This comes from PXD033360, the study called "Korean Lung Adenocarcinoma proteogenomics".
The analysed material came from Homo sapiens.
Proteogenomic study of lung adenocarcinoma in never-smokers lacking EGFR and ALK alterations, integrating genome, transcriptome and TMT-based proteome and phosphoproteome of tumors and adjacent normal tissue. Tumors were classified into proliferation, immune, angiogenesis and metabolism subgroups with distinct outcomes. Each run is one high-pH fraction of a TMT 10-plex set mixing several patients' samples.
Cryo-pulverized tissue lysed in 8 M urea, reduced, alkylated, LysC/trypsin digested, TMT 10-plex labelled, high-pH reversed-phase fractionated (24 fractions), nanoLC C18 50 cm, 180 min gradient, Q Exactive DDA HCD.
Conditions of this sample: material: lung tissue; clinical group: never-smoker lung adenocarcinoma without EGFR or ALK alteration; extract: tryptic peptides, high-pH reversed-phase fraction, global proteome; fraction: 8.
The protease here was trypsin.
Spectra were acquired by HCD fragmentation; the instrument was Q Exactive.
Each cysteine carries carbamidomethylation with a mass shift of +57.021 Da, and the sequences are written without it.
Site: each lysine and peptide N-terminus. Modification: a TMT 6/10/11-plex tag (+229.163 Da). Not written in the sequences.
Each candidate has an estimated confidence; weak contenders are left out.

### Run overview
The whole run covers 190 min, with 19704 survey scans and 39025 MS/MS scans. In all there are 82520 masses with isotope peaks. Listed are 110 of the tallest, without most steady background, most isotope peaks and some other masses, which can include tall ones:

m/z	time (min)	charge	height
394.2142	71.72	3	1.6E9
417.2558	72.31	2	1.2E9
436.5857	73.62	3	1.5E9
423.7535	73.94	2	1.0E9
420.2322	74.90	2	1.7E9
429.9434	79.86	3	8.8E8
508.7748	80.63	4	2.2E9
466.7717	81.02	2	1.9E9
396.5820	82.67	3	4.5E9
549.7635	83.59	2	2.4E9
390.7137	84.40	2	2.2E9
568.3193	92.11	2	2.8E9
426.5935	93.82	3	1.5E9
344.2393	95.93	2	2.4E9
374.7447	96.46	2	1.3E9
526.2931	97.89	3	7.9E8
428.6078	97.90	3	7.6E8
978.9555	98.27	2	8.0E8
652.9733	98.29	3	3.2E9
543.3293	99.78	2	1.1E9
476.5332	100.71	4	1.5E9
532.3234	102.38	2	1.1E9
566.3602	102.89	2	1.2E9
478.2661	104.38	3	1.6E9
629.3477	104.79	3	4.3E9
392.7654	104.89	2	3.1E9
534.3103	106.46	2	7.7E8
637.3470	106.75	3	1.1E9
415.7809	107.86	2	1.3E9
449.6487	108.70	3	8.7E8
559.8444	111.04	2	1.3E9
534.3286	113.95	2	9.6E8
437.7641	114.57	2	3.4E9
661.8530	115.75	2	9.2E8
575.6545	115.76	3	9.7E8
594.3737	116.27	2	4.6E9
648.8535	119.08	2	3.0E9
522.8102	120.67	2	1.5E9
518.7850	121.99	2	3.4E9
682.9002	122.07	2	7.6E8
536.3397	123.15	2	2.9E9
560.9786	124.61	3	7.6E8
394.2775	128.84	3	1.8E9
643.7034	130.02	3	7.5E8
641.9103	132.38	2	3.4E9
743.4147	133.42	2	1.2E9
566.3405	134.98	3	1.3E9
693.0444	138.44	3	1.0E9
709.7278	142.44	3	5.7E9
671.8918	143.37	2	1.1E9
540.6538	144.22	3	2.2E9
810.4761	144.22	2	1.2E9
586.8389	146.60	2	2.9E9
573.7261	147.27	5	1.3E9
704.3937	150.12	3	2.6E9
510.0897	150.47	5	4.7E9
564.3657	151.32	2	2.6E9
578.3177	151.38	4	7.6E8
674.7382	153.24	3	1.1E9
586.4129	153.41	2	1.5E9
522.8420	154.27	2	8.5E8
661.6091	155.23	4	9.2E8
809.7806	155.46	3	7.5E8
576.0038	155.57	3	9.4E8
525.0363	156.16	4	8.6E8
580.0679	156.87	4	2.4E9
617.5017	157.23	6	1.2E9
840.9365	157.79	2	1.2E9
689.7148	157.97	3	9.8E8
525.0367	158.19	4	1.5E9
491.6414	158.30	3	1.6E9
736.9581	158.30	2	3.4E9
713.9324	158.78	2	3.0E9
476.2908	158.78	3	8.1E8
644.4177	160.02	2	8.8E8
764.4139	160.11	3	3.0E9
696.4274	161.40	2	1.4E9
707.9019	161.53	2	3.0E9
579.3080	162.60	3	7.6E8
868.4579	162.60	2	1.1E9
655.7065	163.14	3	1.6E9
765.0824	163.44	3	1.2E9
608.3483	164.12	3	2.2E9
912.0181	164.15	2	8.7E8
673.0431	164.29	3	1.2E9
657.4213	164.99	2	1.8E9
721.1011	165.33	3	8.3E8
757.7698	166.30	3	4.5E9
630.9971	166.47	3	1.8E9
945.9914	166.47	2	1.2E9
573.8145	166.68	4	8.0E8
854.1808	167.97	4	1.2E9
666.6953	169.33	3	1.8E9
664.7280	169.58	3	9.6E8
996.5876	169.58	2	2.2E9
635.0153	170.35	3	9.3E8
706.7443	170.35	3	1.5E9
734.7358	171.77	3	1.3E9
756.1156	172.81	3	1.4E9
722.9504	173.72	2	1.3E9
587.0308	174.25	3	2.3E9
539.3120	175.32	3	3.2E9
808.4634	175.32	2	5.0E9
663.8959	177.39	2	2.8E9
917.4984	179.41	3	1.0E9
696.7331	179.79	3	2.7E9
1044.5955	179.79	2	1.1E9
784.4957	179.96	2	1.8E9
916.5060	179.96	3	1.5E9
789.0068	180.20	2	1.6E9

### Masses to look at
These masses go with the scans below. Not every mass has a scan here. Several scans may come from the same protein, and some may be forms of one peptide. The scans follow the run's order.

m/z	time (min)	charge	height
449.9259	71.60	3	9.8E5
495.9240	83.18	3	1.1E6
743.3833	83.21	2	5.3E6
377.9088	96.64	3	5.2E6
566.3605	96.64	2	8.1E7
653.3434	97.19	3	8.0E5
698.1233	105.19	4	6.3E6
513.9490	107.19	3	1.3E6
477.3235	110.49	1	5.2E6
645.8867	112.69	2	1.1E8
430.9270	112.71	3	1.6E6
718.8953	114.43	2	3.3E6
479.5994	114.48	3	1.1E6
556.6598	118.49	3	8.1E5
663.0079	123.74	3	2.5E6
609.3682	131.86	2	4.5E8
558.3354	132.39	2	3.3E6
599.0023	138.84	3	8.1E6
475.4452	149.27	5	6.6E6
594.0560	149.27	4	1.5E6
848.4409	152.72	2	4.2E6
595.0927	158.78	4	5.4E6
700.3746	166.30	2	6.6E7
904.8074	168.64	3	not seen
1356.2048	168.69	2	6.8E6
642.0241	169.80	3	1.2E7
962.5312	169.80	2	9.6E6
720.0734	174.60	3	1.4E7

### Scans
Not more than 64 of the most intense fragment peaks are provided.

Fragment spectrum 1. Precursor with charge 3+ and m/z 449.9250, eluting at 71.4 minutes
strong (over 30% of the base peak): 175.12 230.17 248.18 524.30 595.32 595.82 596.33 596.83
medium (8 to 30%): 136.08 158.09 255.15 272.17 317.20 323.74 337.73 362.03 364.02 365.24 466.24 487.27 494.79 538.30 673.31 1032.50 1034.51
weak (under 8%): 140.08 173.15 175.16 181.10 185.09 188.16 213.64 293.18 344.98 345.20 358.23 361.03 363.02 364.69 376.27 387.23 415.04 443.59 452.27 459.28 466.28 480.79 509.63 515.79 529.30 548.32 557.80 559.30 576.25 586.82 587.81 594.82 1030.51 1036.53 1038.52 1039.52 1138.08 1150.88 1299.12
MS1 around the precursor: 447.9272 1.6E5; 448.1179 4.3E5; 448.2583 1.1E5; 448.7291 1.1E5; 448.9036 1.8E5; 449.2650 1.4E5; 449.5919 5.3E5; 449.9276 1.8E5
Best match: SKPCGSPR as its M+1 isotope [0.99]
Interpreted peaks: y1 at 175.12, y2 at 272.17, y5 at 576.25, y6 at 673.31, y7(2+) at 515.79, b1 at 317.20, b2(2+) at 337.73, b4(2+) at 466.28, b5(2+) at 494.79, b6(2+) at 538.30, b7(2+) at 586.82, y1-NH3 at 158.09, y2-NH3 at 255.15, b6-H2O(2+) at 529.30, precursor-H2O(3+) at 443.59, tag ion at 230.17

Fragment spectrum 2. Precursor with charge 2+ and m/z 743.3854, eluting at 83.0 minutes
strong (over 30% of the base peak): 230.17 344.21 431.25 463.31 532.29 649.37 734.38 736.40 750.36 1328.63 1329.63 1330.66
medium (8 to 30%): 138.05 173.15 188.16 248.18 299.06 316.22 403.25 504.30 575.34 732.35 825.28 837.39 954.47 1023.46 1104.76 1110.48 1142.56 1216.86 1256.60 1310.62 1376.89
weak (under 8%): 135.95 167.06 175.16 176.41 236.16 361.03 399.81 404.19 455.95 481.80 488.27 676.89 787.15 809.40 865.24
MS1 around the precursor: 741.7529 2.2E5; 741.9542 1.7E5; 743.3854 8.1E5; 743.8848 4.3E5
Best match: NSTW[+31.9898]SGESK [0.90]
Interpreted peaks: y2 at 463.31, y4 at 649.37, y5 at 736.40, y6 at 954.47, y8 at 1142.56, b1 at 344.21, b2 at 431.25, b3 at 532.29, b4 at 750.36, b5 at 837.39, b7 at 1023.46, b8 at 1110.48, b4-H2O at 732.35, a1 at 316.22, a2 at 403.25, a3 at 504.30, a5 at 809.40, precursor-H2O(2+) at 734.38, tag ion at 230.17

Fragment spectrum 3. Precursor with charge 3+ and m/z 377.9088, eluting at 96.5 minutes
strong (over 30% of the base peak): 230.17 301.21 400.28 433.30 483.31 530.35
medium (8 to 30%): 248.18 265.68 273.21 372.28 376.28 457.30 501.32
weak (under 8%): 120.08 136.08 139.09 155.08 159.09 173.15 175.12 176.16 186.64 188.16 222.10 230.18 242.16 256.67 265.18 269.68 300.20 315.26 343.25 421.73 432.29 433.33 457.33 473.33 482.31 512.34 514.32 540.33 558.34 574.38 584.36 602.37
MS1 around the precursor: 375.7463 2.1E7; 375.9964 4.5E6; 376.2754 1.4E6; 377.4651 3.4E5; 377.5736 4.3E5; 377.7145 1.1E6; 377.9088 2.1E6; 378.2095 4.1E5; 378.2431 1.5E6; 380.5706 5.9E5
Best match: AVTTPGK [0.98]
Interpreted peaks: y1 at 376.28, y2 at 433.30, y3 at 530.35, y3(2+) at 265.68, b1 at 301.21, b2 at 400.28, b3 at 501.32, b4 at 602.37, y3-H2O at 512.34, b3-H2O at 483.31, b4-H2O at 584.36, a1 at 273.21, a2 at 372.28, a3 at 473.33, a4 at 574.38, int(PG) at 155.08, tag ion at 230.17

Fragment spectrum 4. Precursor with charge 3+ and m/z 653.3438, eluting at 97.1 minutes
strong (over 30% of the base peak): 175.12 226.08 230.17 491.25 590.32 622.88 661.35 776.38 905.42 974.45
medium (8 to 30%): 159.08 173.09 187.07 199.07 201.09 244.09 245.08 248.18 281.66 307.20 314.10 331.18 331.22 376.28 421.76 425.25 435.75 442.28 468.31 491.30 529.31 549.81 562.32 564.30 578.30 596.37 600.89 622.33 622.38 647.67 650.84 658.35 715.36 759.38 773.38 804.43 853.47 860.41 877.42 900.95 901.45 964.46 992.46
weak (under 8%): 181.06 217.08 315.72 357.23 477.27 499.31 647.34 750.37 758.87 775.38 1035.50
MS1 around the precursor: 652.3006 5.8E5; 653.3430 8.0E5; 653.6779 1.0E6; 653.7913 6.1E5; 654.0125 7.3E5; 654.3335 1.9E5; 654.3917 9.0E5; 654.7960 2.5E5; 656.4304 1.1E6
Best match: RVQQEIDSDESPVAR [0.99]
Interpreted peaks: y1 at 175.12, y4 at 442.28, y5 at 529.31, y6 at 658.35, y7 at 773.38, y8 at 860.41, b3(2+) at 307.20, b5(2+) at 435.75, b7(2+) at 549.81, b9(2+) at 650.84, b10(2+) at 715.36, b11(2+) at 758.87, y4-NH3 at 425.25, b2-NH3 at 468.31, b3-NH3 at 596.37, b5-NH3 at 853.47, precursor-H2O(3+) at 647.34, precursor-NH3(3+) at 647.67, tag ion at 230.17

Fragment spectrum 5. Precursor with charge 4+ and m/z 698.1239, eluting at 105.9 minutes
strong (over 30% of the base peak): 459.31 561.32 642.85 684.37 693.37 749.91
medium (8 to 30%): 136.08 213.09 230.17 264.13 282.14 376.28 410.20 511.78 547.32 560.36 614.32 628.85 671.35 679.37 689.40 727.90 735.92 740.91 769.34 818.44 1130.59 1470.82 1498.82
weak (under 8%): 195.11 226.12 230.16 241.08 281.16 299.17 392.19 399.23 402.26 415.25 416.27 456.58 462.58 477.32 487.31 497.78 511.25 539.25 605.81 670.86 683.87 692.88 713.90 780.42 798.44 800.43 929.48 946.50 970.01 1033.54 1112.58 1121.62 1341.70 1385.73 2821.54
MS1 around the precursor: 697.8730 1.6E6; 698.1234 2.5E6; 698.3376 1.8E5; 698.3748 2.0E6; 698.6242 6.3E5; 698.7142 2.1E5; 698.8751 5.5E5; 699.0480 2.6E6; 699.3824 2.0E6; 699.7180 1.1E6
Best match: GQPREPQVYTLPPSQEEM[+15.9949]TK [0.90]
Interpreted peaks: y1 at 376.28, y2 at 477.32, b2 at 415.25, b5(2+) at 399.23, b7(2+) at 511.78, b8 at 1121.62, b8(2+) at 561.32, b9(2+) at 642.85, b10 at 1385.73, b10(2+) at 693.37, b11 at 1498.82, b11(2+) at 749.91, b12(2+) at 798.44, y2-H2O at 459.31, y2-H2O(2+) at 230.16, y3-CH4SO at 560.36, y4-CH4SO at 689.40, y5-CH4SO at 818.44, y6-CH4SO at 946.50, y7-CH4SO at 1033.54, y17-H2O(2+) at 1130.59, b5-NH3 at 780.42, b10-H2O(2+) at 684.37, b11-H2O(2+) at 740.91, a11 at 1470.82, int(PP) at 195.11, int(QP) at 226.12, int(PPS-H2O) at 264.13, int(PPS) at 282.14, int(PPSQ) at 410.20, int(PPSQE) at 539.25, immonium Y at 136.08, tag ion at 230.17

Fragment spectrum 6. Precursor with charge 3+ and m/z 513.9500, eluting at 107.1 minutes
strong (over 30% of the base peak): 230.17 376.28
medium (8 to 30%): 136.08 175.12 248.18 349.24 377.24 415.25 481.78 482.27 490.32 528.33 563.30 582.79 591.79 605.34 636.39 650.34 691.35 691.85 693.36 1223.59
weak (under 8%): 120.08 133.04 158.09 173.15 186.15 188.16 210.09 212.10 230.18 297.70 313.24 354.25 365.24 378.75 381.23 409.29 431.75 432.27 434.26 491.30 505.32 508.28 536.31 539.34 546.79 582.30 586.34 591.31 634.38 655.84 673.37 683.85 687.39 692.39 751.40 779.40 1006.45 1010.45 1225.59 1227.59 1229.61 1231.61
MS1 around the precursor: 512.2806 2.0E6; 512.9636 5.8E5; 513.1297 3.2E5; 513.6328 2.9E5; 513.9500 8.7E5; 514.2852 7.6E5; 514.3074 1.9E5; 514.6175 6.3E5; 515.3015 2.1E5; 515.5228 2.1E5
Best match: FLCERNDK [0.99]
Interpreted peaks: y1 at 376.28, y2 at 491.30, y3 at 605.34, y4(2+) at 381.23, y7(2+) at 582.30, b1 at 377.24, b2 at 490.32, b4 at 779.40, b7(2+) at 582.79, a1 at 349.24, a4 at 751.40, precursor-NH3(3+) at 508.28, immonium F at 120.08, immonium C(cam) at 133.04, tag ion at 230.17

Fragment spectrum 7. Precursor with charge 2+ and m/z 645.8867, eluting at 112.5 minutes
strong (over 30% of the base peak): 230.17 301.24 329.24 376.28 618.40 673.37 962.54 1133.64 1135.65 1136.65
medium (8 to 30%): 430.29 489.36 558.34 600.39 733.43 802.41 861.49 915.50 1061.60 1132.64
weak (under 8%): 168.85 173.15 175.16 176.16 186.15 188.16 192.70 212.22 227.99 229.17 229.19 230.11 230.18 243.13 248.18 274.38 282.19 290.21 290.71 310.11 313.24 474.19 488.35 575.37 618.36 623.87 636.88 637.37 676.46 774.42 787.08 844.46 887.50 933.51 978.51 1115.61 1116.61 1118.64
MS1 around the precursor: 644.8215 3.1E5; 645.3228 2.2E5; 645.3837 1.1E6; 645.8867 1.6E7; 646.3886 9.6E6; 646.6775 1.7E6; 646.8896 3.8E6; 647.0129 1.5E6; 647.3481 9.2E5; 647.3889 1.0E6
Best match: VTQDELK [0.99]
Interpreted peaks: y1 at 376.28, y2 at 489.36, y3 at 618.40, y4 at 733.43, y5 at 861.49, y6 at 962.54, b1 at 329.24, b2 at 430.29, b3 at 558.34, b4 at 673.37, b5 at 802.41, b6 at 915.50, y3-H2O at 600.39, y5-NH3 at 844.46, a1 at 301.24, a5 at 774.42, a6 at 887.50, precursor-H2O(2+) at 636.88, precursor-NH3(2+) at 637.37, int(TQ) at 230.11, int(EL) at 243.13, tag ion at 230.17

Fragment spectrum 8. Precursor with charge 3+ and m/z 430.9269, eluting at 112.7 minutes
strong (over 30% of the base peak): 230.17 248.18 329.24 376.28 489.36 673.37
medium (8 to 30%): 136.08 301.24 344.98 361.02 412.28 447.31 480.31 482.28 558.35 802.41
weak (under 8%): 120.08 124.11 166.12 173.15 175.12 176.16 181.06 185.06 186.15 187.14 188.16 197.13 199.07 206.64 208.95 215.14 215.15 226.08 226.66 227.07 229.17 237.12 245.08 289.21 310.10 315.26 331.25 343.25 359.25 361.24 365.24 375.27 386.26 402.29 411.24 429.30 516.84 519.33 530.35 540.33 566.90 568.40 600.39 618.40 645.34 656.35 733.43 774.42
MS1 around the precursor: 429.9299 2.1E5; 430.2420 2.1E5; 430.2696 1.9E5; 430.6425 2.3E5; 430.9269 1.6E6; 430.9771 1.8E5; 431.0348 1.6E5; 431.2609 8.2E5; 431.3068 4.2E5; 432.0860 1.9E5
Same neutral mass as scan 7, in a different charge state and at about the same time. Shared peaks include that scan's b1, b3, b4, b5, y1, y2, y3 and y4.
Best match: VTQDELK [0.95]
Interpreted peaks: y1 at 376.28, y2 at 489.36, y3 at 618.40, y4 at 733.43, b1 at 329.24, b3 at 558.35, b4 at 673.37, b5 at 802.41, y1-NH3 at 359.25, y3-H2O at 600.39, b2-H2O at 412.28, b3-H2O at 540.33, b4-NH3 at 656.35, a1 at 301.24, a2 at 402.29, a3 at 530.35, a5 at 774.42, int(DE-H2O) at 227.07, int(DE) at 245.08, tag ion at 230.17

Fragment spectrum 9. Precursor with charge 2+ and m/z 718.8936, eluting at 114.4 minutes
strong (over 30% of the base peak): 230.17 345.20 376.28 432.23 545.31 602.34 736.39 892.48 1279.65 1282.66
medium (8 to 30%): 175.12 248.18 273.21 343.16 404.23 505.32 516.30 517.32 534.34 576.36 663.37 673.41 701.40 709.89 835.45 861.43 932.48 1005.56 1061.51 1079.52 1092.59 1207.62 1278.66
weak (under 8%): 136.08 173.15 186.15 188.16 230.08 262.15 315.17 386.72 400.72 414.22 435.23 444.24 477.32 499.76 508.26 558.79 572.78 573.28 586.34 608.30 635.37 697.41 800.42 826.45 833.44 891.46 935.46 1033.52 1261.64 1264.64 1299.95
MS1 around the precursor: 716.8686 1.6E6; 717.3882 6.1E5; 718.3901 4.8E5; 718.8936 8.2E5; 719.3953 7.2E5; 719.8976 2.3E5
Best match: DSIGVCAEK [0.99]
Interpreted peaks: y1 at 376.28, y2 at 505.32, y3 at 576.36, y4 at 736.39, y5 at 835.45, y6 at 892.48, y7 at 1005.56, y8 at 1092.59, b1 at 345.20, b2 at 432.23, b3 at 545.31, b4 at 602.34, b5 at 701.40, b6 at 861.43, b7 at 932.48, b8 at 1061.51, b2-H2O at 414.22, a2 at 404.23, a3 at 517.32, a5 at 673.41, a6 at 833.44, a8 at 1033.52, precursor-H2O(2+) at 709.89, tag ion at 230.17

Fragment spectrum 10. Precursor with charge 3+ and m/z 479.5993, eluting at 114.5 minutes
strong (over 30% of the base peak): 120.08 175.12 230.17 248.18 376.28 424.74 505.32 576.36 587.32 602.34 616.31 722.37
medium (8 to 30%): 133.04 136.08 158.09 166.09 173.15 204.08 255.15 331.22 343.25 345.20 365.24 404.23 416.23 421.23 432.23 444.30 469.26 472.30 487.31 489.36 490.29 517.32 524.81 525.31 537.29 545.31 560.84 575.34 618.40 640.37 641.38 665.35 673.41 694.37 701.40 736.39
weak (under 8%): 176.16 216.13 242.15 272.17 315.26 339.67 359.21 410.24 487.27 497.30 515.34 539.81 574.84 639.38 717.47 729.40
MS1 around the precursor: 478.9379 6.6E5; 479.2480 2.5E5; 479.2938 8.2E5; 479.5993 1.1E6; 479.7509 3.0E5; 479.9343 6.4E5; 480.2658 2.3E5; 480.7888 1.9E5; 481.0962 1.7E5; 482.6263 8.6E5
The same neutral mass as scan 9, at another charge and at about the same time. Recurring here: that scan's b2, b3, b4, b5, y1, y2, y3 and y4.
Best match: DSIGVCAEK [0.99]
Interpreted peaks: y1 at 376.28, y2 at 505.32, y3 at 576.36, y4 at 736.39, b1 at 345.20, b2 at 432.23, b3 at 545.31, b4 at 602.34, b5 at 701.40, y2-H2O at 487.31, a2 at 404.23, a3 at 517.32, a5 at 673.41, immonium C(cam) at 133.04, tag ion at 230.17

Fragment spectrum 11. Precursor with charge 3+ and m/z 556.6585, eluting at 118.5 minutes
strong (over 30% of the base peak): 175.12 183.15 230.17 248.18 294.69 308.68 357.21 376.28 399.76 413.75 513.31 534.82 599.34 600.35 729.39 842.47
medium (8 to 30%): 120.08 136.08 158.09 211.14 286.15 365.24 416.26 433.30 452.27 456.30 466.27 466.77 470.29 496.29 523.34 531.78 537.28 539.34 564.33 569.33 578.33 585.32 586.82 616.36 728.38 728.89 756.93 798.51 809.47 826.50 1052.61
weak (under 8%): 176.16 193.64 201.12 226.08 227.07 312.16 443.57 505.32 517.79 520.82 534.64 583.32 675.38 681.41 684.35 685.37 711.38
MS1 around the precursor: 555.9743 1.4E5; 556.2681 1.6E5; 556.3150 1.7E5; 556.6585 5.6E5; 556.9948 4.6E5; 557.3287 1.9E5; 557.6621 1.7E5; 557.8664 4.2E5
Best match: RTEPILESPLQR [0.99]
Interpreted peaks: y1 at 175.12, y3 at 416.26, y4 at 513.31, y5 at 600.35, y6 at 729.39, y7 at 842.47, y9 at 1052.61, b1(2+) at 193.64, b3 at 616.36, b3(2+) at 308.68, b4(2+) at 357.21, b5 at 826.50, b5(2+) at 413.75, b6(2+) at 470.29, b7(2+) at 534.82, b8(2+) at 578.33, y1-NH3 at 158.09, y2-NH3 at 286.15, y4-NH3 at 496.29, y5-NH3 at 583.32, y6-H2O at 711.38, b3-NH3 at 599.34, b5-NH3 at 809.47, b8-H2O(2+) at 569.33, a5 at 798.51, int(PI-CO) at 183.15, int(PI) at 211.14, tag ion at 230.17

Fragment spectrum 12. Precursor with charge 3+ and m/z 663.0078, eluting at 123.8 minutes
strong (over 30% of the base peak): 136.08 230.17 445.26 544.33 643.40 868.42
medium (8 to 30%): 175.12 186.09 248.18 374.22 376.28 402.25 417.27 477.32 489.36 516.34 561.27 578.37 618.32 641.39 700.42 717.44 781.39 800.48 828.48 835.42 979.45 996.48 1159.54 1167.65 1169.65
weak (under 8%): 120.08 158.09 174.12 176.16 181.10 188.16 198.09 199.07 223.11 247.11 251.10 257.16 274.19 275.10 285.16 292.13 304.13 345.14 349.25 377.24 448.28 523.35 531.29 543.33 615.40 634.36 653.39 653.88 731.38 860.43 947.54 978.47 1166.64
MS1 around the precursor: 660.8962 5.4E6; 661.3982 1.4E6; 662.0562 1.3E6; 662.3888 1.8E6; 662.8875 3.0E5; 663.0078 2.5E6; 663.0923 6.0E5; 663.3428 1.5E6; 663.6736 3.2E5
Best match: GSAVVGQYQSYSEQVR [0.99]
Interpreted peaks: y1 at 175.12, y2 at 274.19, y3 at 402.25, y4 at 531.29, y5 at 618.32, y6 at 781.39, y7 at 868.42, y8 at 996.48, y9 at 1159.54, b2 at 374.22, b3 at 445.26, b4 at 544.33, b5 at 643.40, b6 at 700.42, b7 at 828.48, y1-NH3 at 158.09, y2-NH3 at 257.16, y8-H2O at 978.47, y8-NH3 at 979.45, a3 at 417.27, a4 at 516.34, a5 at 615.40, a7 at 800.48, int(GQ) at 186.09, int(SY-CO) at 223.11, int(SY) at 251.10, int(VGQ) at 285.16, int(QY) at 292.13, int(SEQ) at 345.14, immonium Y at 136.08, tag ion at 230.17

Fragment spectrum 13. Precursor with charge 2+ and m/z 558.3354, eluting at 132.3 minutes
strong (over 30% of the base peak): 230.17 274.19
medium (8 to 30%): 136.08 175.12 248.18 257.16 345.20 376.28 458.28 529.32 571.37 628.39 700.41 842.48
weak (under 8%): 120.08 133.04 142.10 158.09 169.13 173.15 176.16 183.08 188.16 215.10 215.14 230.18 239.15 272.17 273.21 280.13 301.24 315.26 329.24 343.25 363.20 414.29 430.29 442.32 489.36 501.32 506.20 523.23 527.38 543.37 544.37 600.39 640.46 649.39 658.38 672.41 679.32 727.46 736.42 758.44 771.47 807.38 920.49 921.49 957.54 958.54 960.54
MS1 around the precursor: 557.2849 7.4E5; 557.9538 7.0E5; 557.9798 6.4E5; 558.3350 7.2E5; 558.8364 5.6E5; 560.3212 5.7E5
Best match: DLAVVDVR [0.99]
Interpreted peaks: y1 at 175.12, y2 at 274.19, y6 at 658.38, y7 at 771.47, b1 at 345.20, b2 at 458.28, b3 at 529.32, b4 at 628.39, b5 at 727.46, b6 at 842.48, y1-NH3 at 158.09, y2-NH3 at 257.16, a2 at 430.29, a3 at 501.32, a4 at 600.39, int(VD) at 215.10, tag ion at 230.17

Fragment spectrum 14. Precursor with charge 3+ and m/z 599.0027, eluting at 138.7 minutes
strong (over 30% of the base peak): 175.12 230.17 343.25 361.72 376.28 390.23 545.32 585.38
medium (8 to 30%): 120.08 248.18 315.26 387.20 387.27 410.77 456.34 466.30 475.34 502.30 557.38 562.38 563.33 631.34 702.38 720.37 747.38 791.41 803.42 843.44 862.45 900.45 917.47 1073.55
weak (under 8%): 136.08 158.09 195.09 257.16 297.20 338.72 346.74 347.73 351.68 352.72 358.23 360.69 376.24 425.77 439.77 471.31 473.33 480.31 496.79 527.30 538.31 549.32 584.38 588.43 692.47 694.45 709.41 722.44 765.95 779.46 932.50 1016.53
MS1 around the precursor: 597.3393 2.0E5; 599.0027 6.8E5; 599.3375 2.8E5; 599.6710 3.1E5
Best match: LIEHGVNTAEDLVR [0.99]
Interpreted peaks: y1 at 175.12, y3 at 387.27, y4 at 502.30, y5 at 631.34, y6 at 702.38, y7 at 803.42, y8 at 917.47, y9 at 1016.53, y10 at 1073.55, b1 at 343.25, b2 at 456.34, b3 at 585.38, b4 at 722.44, b4(2+) at 361.72, b5 at 779.46, b5(2+) at 390.23, b6(2+) at 439.77, b7(2+) at 496.79, y1-NH3 at 158.09, y2-NH3 at 257.16, y8-NH3 at 900.45, b4-H2O(2+) at 352.72, b8-H2O(2+) at 538.31, a1 at 315.26, a3 at 557.38, a4 at 694.45, int(HG) at 195.09, tag ion at 230.17

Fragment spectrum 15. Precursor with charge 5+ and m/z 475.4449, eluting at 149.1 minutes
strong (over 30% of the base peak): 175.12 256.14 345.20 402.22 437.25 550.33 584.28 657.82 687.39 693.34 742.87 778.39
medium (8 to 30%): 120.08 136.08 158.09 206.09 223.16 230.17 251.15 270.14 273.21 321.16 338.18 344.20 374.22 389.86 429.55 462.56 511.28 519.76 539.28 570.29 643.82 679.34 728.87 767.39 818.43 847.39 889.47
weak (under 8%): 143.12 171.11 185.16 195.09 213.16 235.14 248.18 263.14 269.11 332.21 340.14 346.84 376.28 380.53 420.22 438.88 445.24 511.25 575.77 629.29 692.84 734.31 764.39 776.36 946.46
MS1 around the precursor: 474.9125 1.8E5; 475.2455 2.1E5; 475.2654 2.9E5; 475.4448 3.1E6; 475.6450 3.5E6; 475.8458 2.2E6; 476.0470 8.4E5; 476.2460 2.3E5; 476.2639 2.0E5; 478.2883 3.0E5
Best match: DGHLDRDEFAVAMHLVYR [0.99]
Interpreted peaks: y1 at 175.12, y2 at 338.18, y3 at 437.25, y4 at 550.33, y5 at 687.39, y5(2+) at 344.20, y6 at 818.43, y7 at 889.47, y7(2+) at 445.24, b1 at 345.20, b2 at 402.22, b3 at 539.28, b3(2+) at 270.14, b5 at 767.39, b7(2+) at 519.76, b7(3+) at 346.84, b8(2+) at 584.28, b8(3+) at 389.86, b9(2+) at 657.82, b9(3+) at 438.88, b10(2+) at 693.34, b10(3+) at 462.56, b11(2+) at 742.87, b12(2+) at 778.39, b16(3+) at 679.34, y1-NH3 at 158.09, y2-NH3 at 321.16, y3-NH3 at 420.22, b7-NH3(2+) at 511.25, b8-NH3(2+) at 575.77, a2 at 374.22, a3 at 511.28, int(AV-CO) at 143.12, int(AV) at 171.11, int(LV-CO) at 185.16, int(GH) at 195.09, int(LV) at 213.16, int(HL-CO) at 223.16, int(VY-CO) at 235.14, int(HL) at 251.15, int(VY) at 263.14, int(MH) at 269.11, int(AMH) at 340.14, immonium F at 120.08, immonium Y at 136.08, tag ion at 230.17

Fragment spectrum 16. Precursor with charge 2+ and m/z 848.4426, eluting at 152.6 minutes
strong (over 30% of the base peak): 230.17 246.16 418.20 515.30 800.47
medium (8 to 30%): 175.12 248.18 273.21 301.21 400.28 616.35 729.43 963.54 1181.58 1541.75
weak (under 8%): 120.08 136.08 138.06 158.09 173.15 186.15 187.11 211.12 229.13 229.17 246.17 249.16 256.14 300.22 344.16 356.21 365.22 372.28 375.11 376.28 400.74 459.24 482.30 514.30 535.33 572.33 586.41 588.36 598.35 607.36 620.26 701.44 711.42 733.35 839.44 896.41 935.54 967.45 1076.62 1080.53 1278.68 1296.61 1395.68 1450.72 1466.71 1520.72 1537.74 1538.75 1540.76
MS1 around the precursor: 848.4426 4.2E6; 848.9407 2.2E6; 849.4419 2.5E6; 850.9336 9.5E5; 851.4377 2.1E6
Best match: AVDTLAYLSDGDAR [0.99]
Interpreted peaks: y1 at 175.12, y2 at 246.16, y4 at 418.20, y6 at 620.26, y7 at 733.35, y8 at 896.41, y9 at 967.45, y10 at 1080.53, y11 at 1181.58, y12 at 1296.61, y13 at 1395.68, b1 at 301.21, b2 at 400.28, b3 at 515.30, b4 at 616.35, b5 at 729.43, b6 at 800.47, b7 at 963.54, b8 at 1076.62, b10 at 1278.68, b12 at 1450.72, y1-NH3 at 158.09, y2-NH3 at 229.13, y3-NH3 at 344.16, b4-H2O at 598.35, b5-H2O at 711.42, a1 at 273.21, a2 at 372.28, a4 at 588.36, a5 at 701.44, a7 at 935.54, precursor-H2O(2+) at 839.44, int(SDGD) at 375.11, immonium Y at 136.08, tag ion at 230.17

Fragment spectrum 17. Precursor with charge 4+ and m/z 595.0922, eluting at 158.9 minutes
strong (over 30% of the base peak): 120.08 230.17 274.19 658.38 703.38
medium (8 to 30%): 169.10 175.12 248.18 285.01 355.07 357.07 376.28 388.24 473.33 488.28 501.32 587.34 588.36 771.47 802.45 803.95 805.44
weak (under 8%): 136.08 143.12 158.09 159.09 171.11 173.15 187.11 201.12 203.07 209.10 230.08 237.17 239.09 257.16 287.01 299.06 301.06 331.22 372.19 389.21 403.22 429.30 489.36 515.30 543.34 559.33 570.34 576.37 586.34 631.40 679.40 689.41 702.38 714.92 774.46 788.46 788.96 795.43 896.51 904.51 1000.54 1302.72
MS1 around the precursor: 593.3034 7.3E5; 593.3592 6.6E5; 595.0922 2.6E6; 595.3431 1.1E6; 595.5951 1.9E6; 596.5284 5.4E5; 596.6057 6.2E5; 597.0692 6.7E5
Relative to scan 13, the neutral mass is about 1261.68 Da heavier. Recurring here: that scan's y1, y2, y6 and y7.
Best match: TGISDVFAKNDLAVVDVR [0.99]
Interpreted peaks: y1 at 175.12, y2 at 274.19, y3 at 389.21, y4 at 488.28, y5 at 587.34, y6 at 658.38, y7 at 771.47, y9 at 1000.54, y10(2+) at 679.40, y11(2+) at 714.92, b1 at 331.22, b2 at 388.24, b3 at 501.32, b4 at 588.36, b5 at 703.38, b6 at 802.45, b9(2+) at 689.41, b11(2+) at 803.95, y1-NH3 at 158.09, y2-NH3 at 257.16, y3-NH3 at 372.19, b4-H2O at 570.34, b11-NH3(2+) at 795.43, a3 at 473.33, a6 at 774.46, int(GI-CO) at 143.12, int(GI) at 171.11, int(IS) at 201.12, int(SD) at 203.07, int(ND) at 230.08, int(AK) at 429.30, int(AKN) at 543.34, int(FAK) at 576.37, immonium F at 120.08, tag ion at 230.17

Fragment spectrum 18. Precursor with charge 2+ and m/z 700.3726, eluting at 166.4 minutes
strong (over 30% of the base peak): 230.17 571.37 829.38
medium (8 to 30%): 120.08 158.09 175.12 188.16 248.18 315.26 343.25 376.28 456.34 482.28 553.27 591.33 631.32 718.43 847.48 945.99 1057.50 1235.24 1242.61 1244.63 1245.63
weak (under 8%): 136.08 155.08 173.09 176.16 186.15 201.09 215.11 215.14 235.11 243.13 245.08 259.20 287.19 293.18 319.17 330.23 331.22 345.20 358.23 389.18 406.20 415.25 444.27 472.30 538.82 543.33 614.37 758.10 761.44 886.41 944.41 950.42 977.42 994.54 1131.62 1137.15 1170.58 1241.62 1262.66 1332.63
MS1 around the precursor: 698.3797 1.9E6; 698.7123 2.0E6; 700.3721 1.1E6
Best match: LLDFEFSSGR [0.99]
Interpreted peaks: y1 at 175.12, y3 at 319.17, y4 at 406.20, y5 at 553.27, y7 at 829.38, y8 at 944.41, y9 at 1057.50, b1 at 343.25, b2 at 456.34, b3 at 571.37, b4 at 718.43, b5 at 847.48, b6 at 994.54, y1-NH3 at 158.09, y2-NH3 at 215.11, y4-NH3 at 389.18, a1 at 315.26, immonium F at 120.08, tag ion at 230.17

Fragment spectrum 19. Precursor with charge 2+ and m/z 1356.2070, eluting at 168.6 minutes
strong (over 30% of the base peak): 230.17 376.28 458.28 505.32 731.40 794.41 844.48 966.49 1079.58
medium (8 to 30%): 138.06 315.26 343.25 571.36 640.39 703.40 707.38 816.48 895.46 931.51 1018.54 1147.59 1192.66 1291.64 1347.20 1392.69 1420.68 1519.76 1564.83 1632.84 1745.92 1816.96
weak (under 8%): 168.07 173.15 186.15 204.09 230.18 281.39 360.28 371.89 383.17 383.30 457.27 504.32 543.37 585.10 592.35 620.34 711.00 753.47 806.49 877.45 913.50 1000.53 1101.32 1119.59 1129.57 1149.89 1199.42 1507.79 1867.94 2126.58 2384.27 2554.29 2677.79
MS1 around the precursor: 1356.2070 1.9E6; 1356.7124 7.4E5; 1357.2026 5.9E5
Best match: IDLCLSSEGSEVILATSSDEK [0.99]
Interpreted peaks: y1 at 376.28, y2 at 505.32, y3 at 620.34, y4 at 707.38, y5 at 794.41, y6 at 895.46, y7 at 966.49, y8 at 1079.58, y9 at 1192.66, y12 at 1507.79, y13 at 1564.83, y16 at 1867.94, b1 at 343.25, b2 at 458.28, b3 at 571.36, b4 at 731.40, b5 at 844.48, b6 at 931.51, b7 at 1018.54, b8 at 1147.59, b10 at 1291.64, b11 at 1420.68, b12 at 1519.76, b13 at 1632.84, b14 at 1745.92, b15 at 1816.96, y6-H2O at 877.45, b6-H2O at 913.50, b7-H2O at 1000.53, b8-H2O at 1129.57, a1 at 315.26, a3 at 543.37, a4 at 703.40, a5 at 816.48, a8 at 1119.59, a11 at 1392.69, precursor-H2O(2+) at 1347.20, tag ion at 230.17

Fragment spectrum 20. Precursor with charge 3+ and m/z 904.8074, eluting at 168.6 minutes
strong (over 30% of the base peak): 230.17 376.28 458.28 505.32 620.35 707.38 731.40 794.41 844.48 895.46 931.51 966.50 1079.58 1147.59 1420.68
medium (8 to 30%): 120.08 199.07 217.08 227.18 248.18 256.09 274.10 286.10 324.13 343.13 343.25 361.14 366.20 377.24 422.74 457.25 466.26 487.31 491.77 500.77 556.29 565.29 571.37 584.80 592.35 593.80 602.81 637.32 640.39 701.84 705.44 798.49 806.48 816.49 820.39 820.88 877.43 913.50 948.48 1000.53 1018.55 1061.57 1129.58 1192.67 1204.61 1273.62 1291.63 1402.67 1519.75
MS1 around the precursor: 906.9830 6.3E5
Best match: IDLCLSSEGSEVILATSSDEK as its M+1 isotope [0.99]
Interpreted peaks: y1 at 376.28, y2 at 505.32, y3 at 620.35, y4 at 707.38, y5 at 794.41, y6 at 895.46, y7 at 966.50, y8 at 1079.58, y9 at 1192.67, b1 at 343.25, b2 at 458.28, b3 at 571.37, b4 at 731.40, b5 at 844.48, b6 at 931.51, b7 at 1018.55, b8 at 1147.59, b9 at 1204.61, b11 at 1420.68, b12 at 1519.75, y2-H2O at 487.31, y7-H2O at 948.48, y8-H2O at 1061.57, b6-H2O at 913.50, b7-H2O at 1000.53, b8-H2O at 1129.58, b10-H2O at 1273.62, b11-H2O at 1402.67, a5 at 816.49, int(SE-H2O) at 199.07, int(SE) at 217.08, int(IL) at 227.18, int(SEG-H2O) at 256.09, int(SEG) at 274.10, int(SSEG) at 361.14, tag ion at 230.17

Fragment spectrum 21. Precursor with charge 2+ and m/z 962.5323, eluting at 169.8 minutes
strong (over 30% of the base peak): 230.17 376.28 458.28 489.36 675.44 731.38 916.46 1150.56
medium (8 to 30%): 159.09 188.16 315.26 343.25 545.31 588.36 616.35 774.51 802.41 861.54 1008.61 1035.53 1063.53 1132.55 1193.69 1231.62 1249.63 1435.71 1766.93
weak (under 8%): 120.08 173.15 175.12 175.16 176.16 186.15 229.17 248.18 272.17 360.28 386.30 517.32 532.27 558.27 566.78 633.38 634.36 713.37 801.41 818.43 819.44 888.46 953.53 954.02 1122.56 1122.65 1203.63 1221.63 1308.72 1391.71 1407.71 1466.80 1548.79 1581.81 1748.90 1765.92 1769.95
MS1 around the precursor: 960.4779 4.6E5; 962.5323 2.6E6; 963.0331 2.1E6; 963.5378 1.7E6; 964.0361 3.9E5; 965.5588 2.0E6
Best match: LDSADANFSVWIK [0.99]
Interpreted peaks: y1 at 376.28, y2 at 489.36, y3 at 675.44, y4 at 774.51, y5 at 861.54, y6 at 1008.61, y7 at 1122.65, y8 at 1193.69, y9 at 1308.72, y11 at 1466.80, y12 at 1581.81, b1 at 343.25, b2 at 458.28, b3 at 545.31, b4 at 616.35, b5 at 731.38, b6 at 802.41, b7 at 916.46, b8 at 1063.53, b9 at 1150.56, b10 at 1249.63, b11 at 1435.71, b12 at 1548.79, b5-H2O at 713.37, b9-H2O at 1132.55, b10-H2O at 1231.62, a1 at 315.26, a3 at 517.32, a4 at 588.36, a7 at 888.46, a8 at 1035.53, a9 at 1122.56, a10 at 1221.63, a11 at 1407.71, precursor-H2O(2+) at 953.53, precursor-NH3(2+) at 954.02, immonium F at 120.08, immonium W at 159.09, tag ion at 230.17

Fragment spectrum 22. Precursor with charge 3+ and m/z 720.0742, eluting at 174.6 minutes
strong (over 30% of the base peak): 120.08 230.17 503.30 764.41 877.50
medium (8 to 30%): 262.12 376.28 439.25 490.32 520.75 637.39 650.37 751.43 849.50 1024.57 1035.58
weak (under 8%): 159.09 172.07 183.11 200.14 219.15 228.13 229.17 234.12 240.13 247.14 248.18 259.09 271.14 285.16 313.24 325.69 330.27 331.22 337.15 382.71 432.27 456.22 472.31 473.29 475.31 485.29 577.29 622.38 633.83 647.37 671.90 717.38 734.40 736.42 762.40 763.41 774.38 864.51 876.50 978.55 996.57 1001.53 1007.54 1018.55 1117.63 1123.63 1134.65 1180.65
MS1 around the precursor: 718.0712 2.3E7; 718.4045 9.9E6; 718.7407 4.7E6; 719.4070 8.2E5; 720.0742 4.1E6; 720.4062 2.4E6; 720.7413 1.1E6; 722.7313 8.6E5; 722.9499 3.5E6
Best match: TTAFNLFVGNLNFNK [0.99]
Interpreted peaks: y1 at 376.28, y2 at 490.32, y3 at 637.39, y4 at 751.43, y5 at 864.51, y6 at 978.55, y7 at 1035.58, y8 at 1134.65, b1 at 331.22, b2 at 432.27, b3 at 503.30, b4 at 650.37, b5 at 764.41, b6 at 877.50, b7 at 1024.57, b8 at 1123.63, b9 at 1180.65, y2-H2O at 472.31, y2-NH3 at 473.29, y4-NH3 at 734.40, y7-NH3 at 1018.55, y8-NH3 at 1117.63, b3-H2O at 485.29, b7-NH3 at 1007.54, a3 at 475.31, a4 at 622.38, a5 at 736.42, a6 at 849.50, a7 at 996.57, int(GN) at 172.07, int(NL-CO) at 200.14, int(FV-CO) at 219.15, int(NL) at 228.13, int(FN-CO) at 234.12, int(FV) at 247.14, int(FN) at 262.12, int(VGN) at 271.14, int(GNL) at 285.16, immonium F at 120.08, tag ion at 230.17

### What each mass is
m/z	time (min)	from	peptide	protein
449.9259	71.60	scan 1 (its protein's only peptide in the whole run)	SKPCGSPR as its M+1 isotope	MYO9B (rests on one peptide)
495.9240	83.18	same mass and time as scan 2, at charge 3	NSTW[+31.9898]SGESK	NCL
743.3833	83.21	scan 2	NSTW[+31.9898]SGESK	NCL
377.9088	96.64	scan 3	AVTTPGK	NCL
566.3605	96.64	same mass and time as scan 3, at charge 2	AVTTPGK	NCL
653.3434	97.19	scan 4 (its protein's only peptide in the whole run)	RVQQEIDSDESPVAR	NHS (rests on one peptide)
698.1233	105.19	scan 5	GQPREPQVYTLPPSQEEM[+15.9949]TK	IGHG4
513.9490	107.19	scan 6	FLCERNDK	TNIK (or a close relative)
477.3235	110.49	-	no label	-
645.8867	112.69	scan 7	VTQDELK	NCL
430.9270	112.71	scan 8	VTQDELK	NCL
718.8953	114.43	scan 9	DSIGVCAEK	CRLF3
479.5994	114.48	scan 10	DSIGVCAEK	CRLF3
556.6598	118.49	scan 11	RTEPILESPLQR	TNIK
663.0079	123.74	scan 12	GSAVVGQYQSYSEQVR	H6PD
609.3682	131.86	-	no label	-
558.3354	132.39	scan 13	DLAVVDVR	NCL
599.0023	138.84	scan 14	LIEHGVNTAEDLVR	CRLF3
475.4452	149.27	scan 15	DGHLDRDEFAVAMHLVYR	EPS15L1
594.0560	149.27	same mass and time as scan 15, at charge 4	DGHLDRDEFAVAMHLVYR	EPS15L1
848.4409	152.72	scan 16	AVDTLAYLSDGDAR	WRNIP1
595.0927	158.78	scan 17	TGISDVFAKNDLAVVDVR	NCL
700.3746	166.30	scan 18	LLDFEFSSGR	H6PD
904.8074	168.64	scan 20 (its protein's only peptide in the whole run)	IDLCLSSEGSEVILATSSDEK as its M+1 isotope	IFT25 (rests on one peptide)
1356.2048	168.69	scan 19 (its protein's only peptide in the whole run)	IDLCLSSEGSEVILATSSDEK	IFT25 (rests on one peptide)
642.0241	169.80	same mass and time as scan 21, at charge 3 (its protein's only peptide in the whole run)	LDSADANFSVWIK	a variant or close relative of SUGT1 (rests on one peptide)
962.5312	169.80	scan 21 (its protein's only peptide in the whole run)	LDSADANFSVWIK	a variant or close relative of SUGT1 (rests on one peptide)
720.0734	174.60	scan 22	TTAFNLFVGNLNFNK	NCL

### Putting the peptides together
- Scans 2, 3, 7, 8, 13, 17 and 22: 6 peptides of Nucleolin (NCL, P19338). These scans cover residues 103-109, 304-318, 325-342, 404-410 and 478-486 of its 710 residues.
- Scans 6 and 11: 2 peptides of TRAF2 and NCK-interacting protein kinase (TNIK, Q9UKE5). These scans cover residues 713-724 and 1326-1333 of its 1360 residues. 1 of the peptides could also come from a close relative.
- Scans 9, 10 and 14: 2 peptides of Cytokine receptor-like factor 3 (CRLF3, Q8IUI8). These scans cover residues 98-111 and 331-339 of its 442 residues.
- Scans 12 and 18: 2 peptides of GDH/6PGL endoplasmic bifunctional protein (H6PD, O95479). These scans cover residues 306-321 and 510-519 of its 791 residues.